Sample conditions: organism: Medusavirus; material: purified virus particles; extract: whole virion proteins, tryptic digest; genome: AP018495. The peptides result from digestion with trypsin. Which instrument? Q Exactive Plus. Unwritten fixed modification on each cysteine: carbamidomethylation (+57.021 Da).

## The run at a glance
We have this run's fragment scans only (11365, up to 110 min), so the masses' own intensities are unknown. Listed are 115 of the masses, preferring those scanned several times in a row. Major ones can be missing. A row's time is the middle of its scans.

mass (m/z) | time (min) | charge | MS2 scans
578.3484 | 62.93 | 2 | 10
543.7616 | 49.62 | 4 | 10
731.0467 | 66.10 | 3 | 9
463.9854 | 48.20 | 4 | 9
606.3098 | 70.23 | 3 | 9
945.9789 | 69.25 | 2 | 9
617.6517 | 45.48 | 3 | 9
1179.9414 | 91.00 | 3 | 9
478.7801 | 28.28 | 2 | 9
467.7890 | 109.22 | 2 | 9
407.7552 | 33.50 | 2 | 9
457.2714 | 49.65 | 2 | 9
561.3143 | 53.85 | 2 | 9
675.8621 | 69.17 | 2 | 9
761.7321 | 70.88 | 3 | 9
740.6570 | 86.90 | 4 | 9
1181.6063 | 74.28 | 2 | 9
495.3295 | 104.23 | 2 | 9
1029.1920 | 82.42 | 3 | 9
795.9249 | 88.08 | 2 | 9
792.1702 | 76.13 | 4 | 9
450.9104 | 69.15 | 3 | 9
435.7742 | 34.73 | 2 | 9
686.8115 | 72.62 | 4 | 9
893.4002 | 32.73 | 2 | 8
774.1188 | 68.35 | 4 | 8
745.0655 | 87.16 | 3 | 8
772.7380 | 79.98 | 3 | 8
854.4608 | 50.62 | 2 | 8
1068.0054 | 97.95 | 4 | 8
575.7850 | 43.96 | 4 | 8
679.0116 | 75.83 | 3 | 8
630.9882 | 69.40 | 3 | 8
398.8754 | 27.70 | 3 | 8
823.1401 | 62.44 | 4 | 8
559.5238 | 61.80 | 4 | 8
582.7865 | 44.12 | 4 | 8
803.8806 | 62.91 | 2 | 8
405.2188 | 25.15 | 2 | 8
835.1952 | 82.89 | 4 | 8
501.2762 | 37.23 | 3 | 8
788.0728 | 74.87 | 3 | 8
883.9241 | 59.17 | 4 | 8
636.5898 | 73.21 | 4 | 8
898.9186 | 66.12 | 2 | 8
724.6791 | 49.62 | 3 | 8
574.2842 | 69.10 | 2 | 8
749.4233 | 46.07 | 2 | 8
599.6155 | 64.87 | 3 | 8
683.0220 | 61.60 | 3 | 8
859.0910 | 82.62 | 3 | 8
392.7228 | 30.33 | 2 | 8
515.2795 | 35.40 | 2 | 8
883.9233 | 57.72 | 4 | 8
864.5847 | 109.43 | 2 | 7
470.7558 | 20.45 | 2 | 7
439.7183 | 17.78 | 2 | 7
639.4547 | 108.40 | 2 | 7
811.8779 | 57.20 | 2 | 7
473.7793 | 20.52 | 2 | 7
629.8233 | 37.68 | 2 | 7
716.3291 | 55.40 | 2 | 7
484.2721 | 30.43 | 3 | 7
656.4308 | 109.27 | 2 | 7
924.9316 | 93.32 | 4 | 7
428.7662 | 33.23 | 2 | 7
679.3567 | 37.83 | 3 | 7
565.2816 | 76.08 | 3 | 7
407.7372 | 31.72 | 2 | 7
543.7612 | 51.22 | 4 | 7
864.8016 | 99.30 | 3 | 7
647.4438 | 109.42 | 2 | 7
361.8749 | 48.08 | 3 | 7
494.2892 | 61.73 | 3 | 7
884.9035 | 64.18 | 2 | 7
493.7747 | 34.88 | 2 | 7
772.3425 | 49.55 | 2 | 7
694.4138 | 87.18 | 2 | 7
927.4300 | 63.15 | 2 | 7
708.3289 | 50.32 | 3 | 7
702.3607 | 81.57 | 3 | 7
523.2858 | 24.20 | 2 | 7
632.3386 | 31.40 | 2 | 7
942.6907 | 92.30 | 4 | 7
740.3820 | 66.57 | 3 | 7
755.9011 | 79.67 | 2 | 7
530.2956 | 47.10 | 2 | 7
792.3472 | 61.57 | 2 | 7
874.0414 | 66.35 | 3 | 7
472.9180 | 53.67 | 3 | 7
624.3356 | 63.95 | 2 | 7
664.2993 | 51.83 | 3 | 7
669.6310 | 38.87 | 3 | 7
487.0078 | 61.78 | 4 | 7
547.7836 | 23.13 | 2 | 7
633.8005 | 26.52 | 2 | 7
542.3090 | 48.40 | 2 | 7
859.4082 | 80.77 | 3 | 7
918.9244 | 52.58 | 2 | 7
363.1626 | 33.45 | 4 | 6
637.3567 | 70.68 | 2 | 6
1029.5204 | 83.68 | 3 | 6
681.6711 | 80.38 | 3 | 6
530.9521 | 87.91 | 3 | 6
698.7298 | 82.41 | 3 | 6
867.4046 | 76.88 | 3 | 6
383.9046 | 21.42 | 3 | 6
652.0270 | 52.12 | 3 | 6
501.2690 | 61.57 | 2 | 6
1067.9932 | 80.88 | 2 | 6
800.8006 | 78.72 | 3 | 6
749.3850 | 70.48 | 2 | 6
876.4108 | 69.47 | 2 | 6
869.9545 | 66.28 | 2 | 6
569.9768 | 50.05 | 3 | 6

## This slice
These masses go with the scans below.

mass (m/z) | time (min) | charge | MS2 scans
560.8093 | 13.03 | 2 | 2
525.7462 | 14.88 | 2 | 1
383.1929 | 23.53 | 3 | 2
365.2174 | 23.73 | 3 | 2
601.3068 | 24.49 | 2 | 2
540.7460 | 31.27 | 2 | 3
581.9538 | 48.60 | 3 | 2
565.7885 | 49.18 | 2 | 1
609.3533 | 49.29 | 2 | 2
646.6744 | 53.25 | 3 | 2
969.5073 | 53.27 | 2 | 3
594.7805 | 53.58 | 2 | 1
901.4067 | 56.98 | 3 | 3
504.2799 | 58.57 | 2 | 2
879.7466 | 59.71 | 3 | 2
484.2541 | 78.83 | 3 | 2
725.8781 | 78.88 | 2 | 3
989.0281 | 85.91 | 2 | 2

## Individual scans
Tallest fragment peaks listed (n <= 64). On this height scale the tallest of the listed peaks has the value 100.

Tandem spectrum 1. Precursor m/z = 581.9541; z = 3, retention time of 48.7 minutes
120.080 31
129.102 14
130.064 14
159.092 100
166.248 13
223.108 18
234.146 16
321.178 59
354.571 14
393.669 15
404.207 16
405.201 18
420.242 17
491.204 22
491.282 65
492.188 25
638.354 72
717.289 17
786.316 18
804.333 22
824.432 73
Sequence: QNEHPQSVWFAVSSK
Certainty: 90%
Peaks accounted for: 159.092 immonium W; 824.432 y7; 638.354 y6; 491.282 y5; 321.178 y3; 120.080 immonium F; 492.188 b4-NH3; 804.333 b7-NH3; 491.204 b4-H2O; 420.242 y4; 404.207 y7-NH3(2+); 234.146 y2; 129.102 y1-H2O

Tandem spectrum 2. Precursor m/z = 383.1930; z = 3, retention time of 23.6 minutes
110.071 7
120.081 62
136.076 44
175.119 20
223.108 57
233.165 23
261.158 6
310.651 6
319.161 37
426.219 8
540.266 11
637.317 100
Sequence: IFSYPNNHR
Certainty: 99%
Peaks accounted for: 637.317 y5; 120.081 immonium F; 136.076 immonium Y; 319.161 y5(2+); 233.165 a2; 175.119 y1; 540.266 y4; 426.219 y3; 110.071 immonium H; 310.651 y5-NH3(2+); 261.158 b2

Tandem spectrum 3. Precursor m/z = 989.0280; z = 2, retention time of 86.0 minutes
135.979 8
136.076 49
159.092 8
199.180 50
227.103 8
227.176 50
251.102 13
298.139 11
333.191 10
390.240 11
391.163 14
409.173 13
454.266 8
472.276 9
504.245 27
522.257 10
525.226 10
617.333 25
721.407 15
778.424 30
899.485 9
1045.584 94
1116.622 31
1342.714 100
Sequence: LIYSGTPEAPGIGFAGLWK
Certainty: 90%
Peaks accounted for: 1342.714 y13; 1045.584 y10; 227.176 b2; 199.180 a2; 136.076 immonium Y; 1116.622 y11; 778.424 y7; 617.333 b6-H2O; 721.407 y6; 409.173 int(YSGT); 251.102 int(YS); 298.139 int(PEA); 390.240 b3; 333.191 y2; 227.103 int(PE); 159.092 immonium W

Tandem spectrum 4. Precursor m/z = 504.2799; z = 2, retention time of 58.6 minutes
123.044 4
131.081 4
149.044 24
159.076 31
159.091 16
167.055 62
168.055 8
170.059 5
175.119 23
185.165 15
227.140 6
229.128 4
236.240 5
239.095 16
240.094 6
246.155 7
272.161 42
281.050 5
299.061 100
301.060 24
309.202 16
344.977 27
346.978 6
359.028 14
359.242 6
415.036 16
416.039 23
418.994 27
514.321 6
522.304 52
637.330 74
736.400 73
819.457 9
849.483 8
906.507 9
Sequence: TGLVDYLAR
Certainty: 99%
Peaks accounted for: 637.330 y5; 736.400 y6; 522.304 y4; 272.161 b3; 159.076 b2; 175.119 y1; 906.507 y8; 849.483 y7; 246.155 y2; 359.242 y3; 229.128 y2-NH3; 131.081 a2

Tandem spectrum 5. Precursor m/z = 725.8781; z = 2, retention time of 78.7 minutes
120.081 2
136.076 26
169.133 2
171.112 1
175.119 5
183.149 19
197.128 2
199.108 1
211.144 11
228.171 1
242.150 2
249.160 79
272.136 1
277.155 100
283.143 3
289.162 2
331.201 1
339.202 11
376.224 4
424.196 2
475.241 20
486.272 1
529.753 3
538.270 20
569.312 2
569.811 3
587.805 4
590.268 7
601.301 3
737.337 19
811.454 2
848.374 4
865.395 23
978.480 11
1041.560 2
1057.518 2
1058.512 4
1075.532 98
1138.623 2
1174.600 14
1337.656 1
Sequence: IYVPLQFDWNR
Certainty: 99%
Peaks accounted for: 277.155 b2; 1075.532 y8; 249.160 a2; 136.076 immonium Y; 865.395 y6; 538.270 y8(2+); 475.241 y3; 183.149 int(PL-CO); 737.337 y5; 1174.600 y9; 978.480 y7; 211.144 int(PL); 339.202 int(PLQ); 590.268 y4; 175.119 y1; 848.374 y6-NH3; 587.805 y9(2+); 376.224 b3; 1058.512 y8-NH3; 529.753 y8-NH3(2+); 601.301 int(PLQFD); 197.128 int(VP); 289.162 y2; 120.081 immonium F; 424.196 y6-H2O(2+); 242.150 int(LQ); 169.133 int(VP-CO); 1057.518 y8-H2O; 1337.656 y10; 272.136 y2-NH3; 486.272 int(PLQF)

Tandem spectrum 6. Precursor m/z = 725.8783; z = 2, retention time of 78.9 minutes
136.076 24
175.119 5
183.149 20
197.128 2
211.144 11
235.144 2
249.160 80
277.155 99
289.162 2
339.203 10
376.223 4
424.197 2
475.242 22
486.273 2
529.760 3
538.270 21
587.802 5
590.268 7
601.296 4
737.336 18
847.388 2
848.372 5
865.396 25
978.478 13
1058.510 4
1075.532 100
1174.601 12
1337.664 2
The same precursor as scan 5 and at about the same time. The peaks in common include scan 5's y5, y6, y7, y8, y8(2+), y9, y9(2+) and y10.
Sequence: IYVPLQFDWNR
Certainty: 99%
Peaks accounted for: 1075.532 y8; 277.155 b2; 249.160 a2; 865.396 y6; 136.076 immonium Y; 475.242 y3; 538.270 y8(2+); 183.149 int(PL-CO); 737.336 y5; 978.478 y7; 1174.601 y9; 211.144 int(PL); 339.203 int(PLQ); 590.268 y4; 848.372 y6-NH3; 175.119 y1; 587.802 y9(2+); 376.223 b3; 601.296 int(PLQFD); 1058.510 y8-NH3; 529.760 y8-NH3(2+); 424.197 y6-H2O(2+); 197.128 int(VP); 289.162 y2; 847.388 y6-H2O; 486.273 int(PLQF); 1337.664 y10

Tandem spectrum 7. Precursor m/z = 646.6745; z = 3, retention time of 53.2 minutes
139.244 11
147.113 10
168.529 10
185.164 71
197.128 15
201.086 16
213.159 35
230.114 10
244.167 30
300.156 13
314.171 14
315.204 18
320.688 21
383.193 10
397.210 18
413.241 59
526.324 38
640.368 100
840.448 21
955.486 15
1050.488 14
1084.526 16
Sequence: LVEAIVTQEDAEPVEAPK
Certainty: 99%
Peaks accounted for: 640.368 y6; 185.164 a2; 413.241 b4; 526.324 b5; 213.159 b2; 244.167 y2; 840.448 y8; 320.688 y6(2+); 315.204 y3; 397.210 int(AEPV); 201.086 int(EA); 1084.526 y10; 197.128 int(PV); 314.171 int(EAI); 300.156 int(VEA); 230.114 int(TQ); 147.113 y1

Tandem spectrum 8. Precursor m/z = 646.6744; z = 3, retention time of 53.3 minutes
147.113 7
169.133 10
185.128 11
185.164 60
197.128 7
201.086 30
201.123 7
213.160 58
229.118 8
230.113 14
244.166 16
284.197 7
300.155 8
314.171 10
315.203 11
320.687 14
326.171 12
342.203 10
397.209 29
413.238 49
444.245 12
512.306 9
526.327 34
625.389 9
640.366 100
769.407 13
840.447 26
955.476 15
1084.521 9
Same precursor as scan 7 and at about the same time. The peaks in common include scan 7's b5, y1, y2, y3, y6, y6(2+), y8 and y10.
Sequence: LVEAIVTQEDAEPVEAPK
Certainty: 99%
Peaks accounted for: 640.366 y6; 185.164 a2; 213.160 b2; 413.238 b4; 526.327 b5; 201.086 int(EA); 397.209 int(AEPV); 840.447 y8; 244.166 y2; 955.476 y9; 320.687 y6(2+); 230.113 int(TQ); 769.407 y7; 444.245 y4; 326.171 int(EPV); 315.203 y3; 185.128 int(AI); 342.203 b3; 169.133 int(PV-CO); 314.171 int(EAI); 625.389 b6; 1084.521 y10; 300.155 int(VEA); 229.118 int(VE); 284.197 int(AIV); 147.113 y1; 201.123 int(VT); 197.128 int(PV)

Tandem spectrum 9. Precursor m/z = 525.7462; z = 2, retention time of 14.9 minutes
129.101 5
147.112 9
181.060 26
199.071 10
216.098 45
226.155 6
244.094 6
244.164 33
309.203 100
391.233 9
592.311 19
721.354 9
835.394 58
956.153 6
Sequence: SQNESNFPK
Certainty: 99%
Peaks accounted for: 835.394 y7; 216.098 b2; 244.164 y2; 592.311 y5; 199.071 b2-NH3; 721.354 y6; 147.112 y1; 391.233 y3; 226.155 y2-H2O; 244.094 int(NE); 129.101 y1-H2O

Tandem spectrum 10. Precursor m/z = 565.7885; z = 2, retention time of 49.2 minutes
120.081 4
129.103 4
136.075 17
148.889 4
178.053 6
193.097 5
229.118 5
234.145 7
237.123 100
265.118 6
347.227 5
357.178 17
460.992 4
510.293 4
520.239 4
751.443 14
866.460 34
Sequence: TYDLQYLSK
Certainty: 99%
Peaks accounted for: 237.123 a2; 866.460 y7; 136.075 immonium Y; 357.178 int(DLQ); 751.443 y6; 234.145 y2; 265.118 b2; 347.227 y3; 229.118 int(DL); 510.293 y4; 129.103 y1-H2O; 520.239 int(YDLQ)

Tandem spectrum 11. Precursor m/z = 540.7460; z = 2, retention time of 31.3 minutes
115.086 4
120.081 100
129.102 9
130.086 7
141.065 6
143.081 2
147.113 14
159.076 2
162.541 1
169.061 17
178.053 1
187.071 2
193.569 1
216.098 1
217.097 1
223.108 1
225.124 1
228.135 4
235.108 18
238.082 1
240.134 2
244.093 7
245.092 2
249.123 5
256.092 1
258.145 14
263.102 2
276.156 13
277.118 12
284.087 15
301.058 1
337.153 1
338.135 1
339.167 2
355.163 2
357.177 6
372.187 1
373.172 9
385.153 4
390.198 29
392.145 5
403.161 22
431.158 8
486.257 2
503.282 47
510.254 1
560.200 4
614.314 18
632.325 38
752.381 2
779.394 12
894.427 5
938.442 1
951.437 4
Sequence: EGDFELNEK
Certainty: 99%
Peaks accounted for: 120.081 immonium F; 503.282 y4; 632.325 y5; 390.198 y3; 235.108 int(DF-CO); 614.314 y5-H2O; 169.061 b2-H2O; 284.087 b3-H2O; 258.145 y2-H2O; 147.113 y1; 276.156 y2; 779.394 y6; 277.118 int(FE); 373.172 y3-NH3; 129.102 y1-H2O; 431.158 b4-H2O; 244.093 int(NE); 130.086 y1-NH3; 357.177 int(ELN); 894.427 y7; 249.123 int(FE-CO); 392.145 int(DFE); 951.437 y8; 560.200 b5-H2O; 228.135 int(LN); 339.167 int(ELN-H2O); 159.076 a2; 263.102 int(DF); 486.257 y4-NH3; 187.071 b2; 372.187 y3-H2O; 216.098 int(NE-CO)

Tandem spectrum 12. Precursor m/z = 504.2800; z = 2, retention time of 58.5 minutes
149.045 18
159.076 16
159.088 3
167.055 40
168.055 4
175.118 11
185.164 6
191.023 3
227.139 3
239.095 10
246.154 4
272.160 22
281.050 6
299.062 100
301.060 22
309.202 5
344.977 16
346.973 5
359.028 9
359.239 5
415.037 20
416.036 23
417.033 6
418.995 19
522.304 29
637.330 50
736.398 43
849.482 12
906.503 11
The same precursor as scan 4 and at about the same time. The peaks in common include that scan's y1, y2, y3, y4, y5, y6, y7 and y8.
Sequence: TGLVDYLAR
Certainty: 99%
Peaks accounted for: 637.330 y5; 736.398 y6; 522.304 y4; 272.160 b3; 159.076 b2; 849.482 y7; 175.118 y1; 906.503 y8; 359.239 y3; 246.154 y2

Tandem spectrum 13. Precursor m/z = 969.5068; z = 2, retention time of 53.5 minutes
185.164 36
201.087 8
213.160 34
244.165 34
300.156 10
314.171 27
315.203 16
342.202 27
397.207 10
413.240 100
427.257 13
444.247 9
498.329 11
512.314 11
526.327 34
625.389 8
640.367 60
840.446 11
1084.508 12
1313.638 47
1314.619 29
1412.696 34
The same neutral mass as scan 8, at another charge and at about the same time. The peaks in common include scan 8's b5, b6, y2, y3, y4, y6, y8 and y10.
Sequence: LVEAIVTQEDAEPVEAPK
Certainty: 99%
Peaks accounted for: 413.240 b4; 640.367 y6; 1313.638 y12; 185.164 a2; 1412.696 y13; 213.160 b2; 526.327 b5; 244.165 y2; 342.202 b3; 314.171 int(EAI); 315.203 y3; 1084.508 y10; 498.329 a5; 840.446 y8; 300.156 int(VEA); 397.207 int(AEPV); 444.247 y4; 625.389 b6; 201.087 int(EA)

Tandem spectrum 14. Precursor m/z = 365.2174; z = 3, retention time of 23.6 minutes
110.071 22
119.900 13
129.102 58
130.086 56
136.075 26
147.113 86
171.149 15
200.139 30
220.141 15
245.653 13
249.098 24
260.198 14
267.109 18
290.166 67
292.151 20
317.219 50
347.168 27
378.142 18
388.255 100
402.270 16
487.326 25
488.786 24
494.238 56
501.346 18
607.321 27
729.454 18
Sequence: VQHEIVAGLK
Certainty: 99%
Peaks accounted for: 388.255 y4; 147.113 y1; 129.102 y1-H2O; 130.086 y1-NH3; 494.238 b4; 317.219 y3; 200.139 a2; 607.321 b5; 487.326 y5; 249.098 int(HE-H2O); 488.786 y9-H2O(2+); 110.071 immonium H; 729.454 y7; 267.109 int(HE); 260.198 y2

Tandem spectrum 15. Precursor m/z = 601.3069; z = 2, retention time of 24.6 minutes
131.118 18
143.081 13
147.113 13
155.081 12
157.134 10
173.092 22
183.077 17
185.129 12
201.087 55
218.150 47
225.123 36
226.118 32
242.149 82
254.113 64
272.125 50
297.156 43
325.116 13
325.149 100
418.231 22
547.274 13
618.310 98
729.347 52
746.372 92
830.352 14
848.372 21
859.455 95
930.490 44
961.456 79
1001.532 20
Sequence: EAAALQAEAEAK
Certainty: 99%
Peaks accounted for: 325.149 b4-H2O; 618.310 y6; 859.455 y8; 746.372 y7; 242.149 int(LQ); 254.113 b3-H2O; 201.087 b2; 729.347 y7-NH3; 272.125 b3; 218.150 y2; 930.490 y9; 173.092 a2; 418.231 y4; 1001.532 y10; 183.077 b2-H2O; 147.113 y1; 143.081 int(AA); 547.274 y5; 185.129 int(AL); 157.134 int(AL-CO)

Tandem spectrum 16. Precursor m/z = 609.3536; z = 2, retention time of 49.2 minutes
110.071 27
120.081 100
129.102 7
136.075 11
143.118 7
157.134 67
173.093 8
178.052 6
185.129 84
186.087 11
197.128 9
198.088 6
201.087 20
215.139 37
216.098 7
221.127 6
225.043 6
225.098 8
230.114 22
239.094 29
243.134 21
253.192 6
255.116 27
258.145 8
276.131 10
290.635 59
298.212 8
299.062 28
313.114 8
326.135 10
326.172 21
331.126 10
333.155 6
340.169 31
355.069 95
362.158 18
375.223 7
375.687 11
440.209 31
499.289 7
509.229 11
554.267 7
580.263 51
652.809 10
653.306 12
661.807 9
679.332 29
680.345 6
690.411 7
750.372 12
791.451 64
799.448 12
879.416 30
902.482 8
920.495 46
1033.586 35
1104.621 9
Sequence: LALETTTLVEK
Certainty: 99%
Peaks accounted for: 185.129 b2; 157.134 a2; 791.451 y7; 920.495 y8; 1033.586 y9; 1104.621 y10; 298.212 b3; 258.145 y2-H2O; 902.482 y8-H2O; 690.411 y6; 375.223 y3; 129.102 y1-H2O

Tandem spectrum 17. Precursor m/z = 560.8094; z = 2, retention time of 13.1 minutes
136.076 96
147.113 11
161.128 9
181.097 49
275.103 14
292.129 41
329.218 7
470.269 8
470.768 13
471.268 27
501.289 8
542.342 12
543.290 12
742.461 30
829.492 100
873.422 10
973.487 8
Sequence: unknown

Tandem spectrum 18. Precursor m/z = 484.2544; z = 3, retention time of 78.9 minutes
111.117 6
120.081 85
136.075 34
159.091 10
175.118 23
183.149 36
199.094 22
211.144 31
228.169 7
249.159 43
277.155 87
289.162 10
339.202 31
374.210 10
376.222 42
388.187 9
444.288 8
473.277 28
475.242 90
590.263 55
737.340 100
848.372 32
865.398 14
The same neutral mass as scan 5, at another charge and at about the same time. The peaks in common include that scan's b2, b3, y1, y2, y3, y4, y5 and y6.
Sequence: IYVPLQFDWNR
Certainty: 99%
Peaks accounted for: 737.340 y5; 475.242 y3; 277.155 b2; 120.081 immonium F; 590.263 y4; 249.159 a2; 376.222 b3; 183.149 int(PL-CO); 136.075 immonium Y; 848.372 y6-NH3; 339.202 int(PLQ); 211.144 int(PL); 473.277 b4; 175.118 y1; 865.398 y6; 289.162 y2; 159.091 immonium W

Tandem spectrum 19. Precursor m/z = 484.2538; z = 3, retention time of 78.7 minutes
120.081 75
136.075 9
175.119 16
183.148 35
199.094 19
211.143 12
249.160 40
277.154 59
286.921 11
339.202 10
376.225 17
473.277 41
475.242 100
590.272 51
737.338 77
The same precursor as scan 18 and at about the same time. Recurring here: that scan's b2, b3, b4, y1, y3, y4 and y5.
Sequence: IYVPLQFDWNR
Certainty: 99%
Peaks accounted for: 475.242 y3; 737.338 y5; 120.081 immonium F; 277.154 b2; 590.272 y4; 473.277 b4; 249.160 a2; 183.148 int(PL-CO); 376.225 b3; 175.119 y1; 211.143 int(PL); 339.202 int(PLQ); 136.075 immonium Y

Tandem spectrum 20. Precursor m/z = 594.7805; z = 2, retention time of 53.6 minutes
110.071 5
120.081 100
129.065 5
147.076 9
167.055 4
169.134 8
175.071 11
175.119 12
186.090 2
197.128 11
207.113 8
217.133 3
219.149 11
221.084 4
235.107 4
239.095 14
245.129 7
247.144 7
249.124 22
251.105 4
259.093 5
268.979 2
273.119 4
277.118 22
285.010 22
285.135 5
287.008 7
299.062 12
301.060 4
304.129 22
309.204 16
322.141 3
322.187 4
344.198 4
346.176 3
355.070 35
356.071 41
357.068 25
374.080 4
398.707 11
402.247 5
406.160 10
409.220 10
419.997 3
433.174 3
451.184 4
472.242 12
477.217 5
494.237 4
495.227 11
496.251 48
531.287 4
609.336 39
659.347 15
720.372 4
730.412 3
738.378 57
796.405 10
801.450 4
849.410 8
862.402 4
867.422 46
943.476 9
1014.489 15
Sequence: SSFEEISSFR
Certainty: 99%
Peaks accounted for: 120.081 immonium F; 738.378 y6; 496.251 y4; 867.422 y7; 609.336 y5; 277.118 int(FE); 249.124 int(FE-CO); 304.129 b3-H2O; 1014.489 y8; 175.119 y1; 175.071 b2; 409.220 y3; 406.160 int(FEE); 147.076 a2; 207.113 int(SF-CO); 849.410 y7-H2O; 259.093 int(EE); 720.372 y6-H2O; 322.187 y2; 235.107 int(SF); 451.184 b4; 433.174 b4-H2O; 322.141 b3

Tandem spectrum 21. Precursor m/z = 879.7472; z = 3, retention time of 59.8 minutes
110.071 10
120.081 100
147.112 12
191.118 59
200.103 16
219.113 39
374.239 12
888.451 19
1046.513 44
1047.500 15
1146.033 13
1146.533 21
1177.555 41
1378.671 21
Sequence: FAQGEDFSQHISLMGTGAQEEVQK
Certainty: 90%
Peaks accounted for: 120.081 immonium F; 191.118 a2; 1046.513 y10; 1177.555 y11; 219.113 b2; 1146.533 y21(2+)+i; 888.451 y8; 200.103 int(AQ); 1146.033 y21(2+); 147.112 y1; 374.239 y3; 110.071 immonium H

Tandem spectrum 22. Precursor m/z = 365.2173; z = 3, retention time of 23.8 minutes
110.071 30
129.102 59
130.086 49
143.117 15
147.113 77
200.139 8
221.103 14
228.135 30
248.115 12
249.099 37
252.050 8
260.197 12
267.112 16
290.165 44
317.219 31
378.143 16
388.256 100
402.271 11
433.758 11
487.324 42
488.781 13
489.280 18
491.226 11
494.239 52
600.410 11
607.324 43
Same precursor as scan 14 and at about the same time. The peaks in common include scan 14's b4, b5, y1, y2, y3, y4 and y5.
Sequence: VQHEIVAGLK
Certainty: 99%
Peaks accounted for: 388.256 y4; 147.113 y1; 129.102 y1-H2O; 494.239 b4; 130.086 y1-NH3; 607.324 b5; 487.324 y5; 249.099 int(HE-H2O); 317.219 y3; 228.135 b2; 110.071 immonium H; 489.280 y9-NH3(2+); 267.112 int(HE); 488.781 y9-H2O(2+); 260.197 y2; 600.410 y6; 433.758 y8(2+); 200.139 a2

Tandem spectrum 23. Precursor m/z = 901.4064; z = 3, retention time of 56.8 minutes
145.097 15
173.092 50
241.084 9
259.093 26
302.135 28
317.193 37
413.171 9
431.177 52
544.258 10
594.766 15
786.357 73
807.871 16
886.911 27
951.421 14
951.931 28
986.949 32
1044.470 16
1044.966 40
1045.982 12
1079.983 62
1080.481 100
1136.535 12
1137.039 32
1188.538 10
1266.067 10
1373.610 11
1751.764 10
Sequence: TAEEIADAESAPLTDMRDPCPDAAR
Certainty: 99%
Peaks accounted for: 1080.481 y20(2+)+i; 786.357 y7; 1079.983 y20(2+); 431.177 b4; 173.092 b2; 1044.966 y19(2+)+i; 317.193 y3; 986.949 y18(2+); 302.135 b3; 951.931 y17(2+)+i; 886.911 y16(2+); 259.093 int(EE); 807.871 y14(2+); 1044.470 y19(2+); 145.097 a2; 594.766 y10(2+); 951.421 y17(2+); 1136.535 y21(2+); 1188.538 y10; 544.258 b5; 413.171 b4-H2O; 241.084 int(EE-H2O)

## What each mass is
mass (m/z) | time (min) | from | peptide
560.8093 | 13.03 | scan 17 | unlabelled
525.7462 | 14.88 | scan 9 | SQNESNFPK
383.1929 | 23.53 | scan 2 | IFSYPNNHR
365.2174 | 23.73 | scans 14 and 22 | VQHEIVAGLK
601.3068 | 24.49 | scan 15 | EAAALQAEAEAK
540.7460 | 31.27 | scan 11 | EGDFELNEK
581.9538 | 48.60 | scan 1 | QNEHPQSVWFAVSSK
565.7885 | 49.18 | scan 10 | TYDLQYLSK
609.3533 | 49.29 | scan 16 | LALETTTLVEK
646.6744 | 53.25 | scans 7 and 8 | LVEAIVTQEDAEPVEAPK
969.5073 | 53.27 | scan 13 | LVEAIVTQEDAEPVEAPK
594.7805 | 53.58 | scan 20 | SSFEEISSFR
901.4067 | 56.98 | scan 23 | TAEEIADAESAPLTDMRDPCPDAAR
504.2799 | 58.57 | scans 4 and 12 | TGLVDYLAR
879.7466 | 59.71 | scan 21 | FAQGEDFSQHISLMGTGAQEEVQK
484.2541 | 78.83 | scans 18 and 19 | IYVPLQFDWNR
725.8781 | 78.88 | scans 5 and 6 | IYVPLQFDWNR
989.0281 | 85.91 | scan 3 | LIYSGTPEAPGIGFAGLWK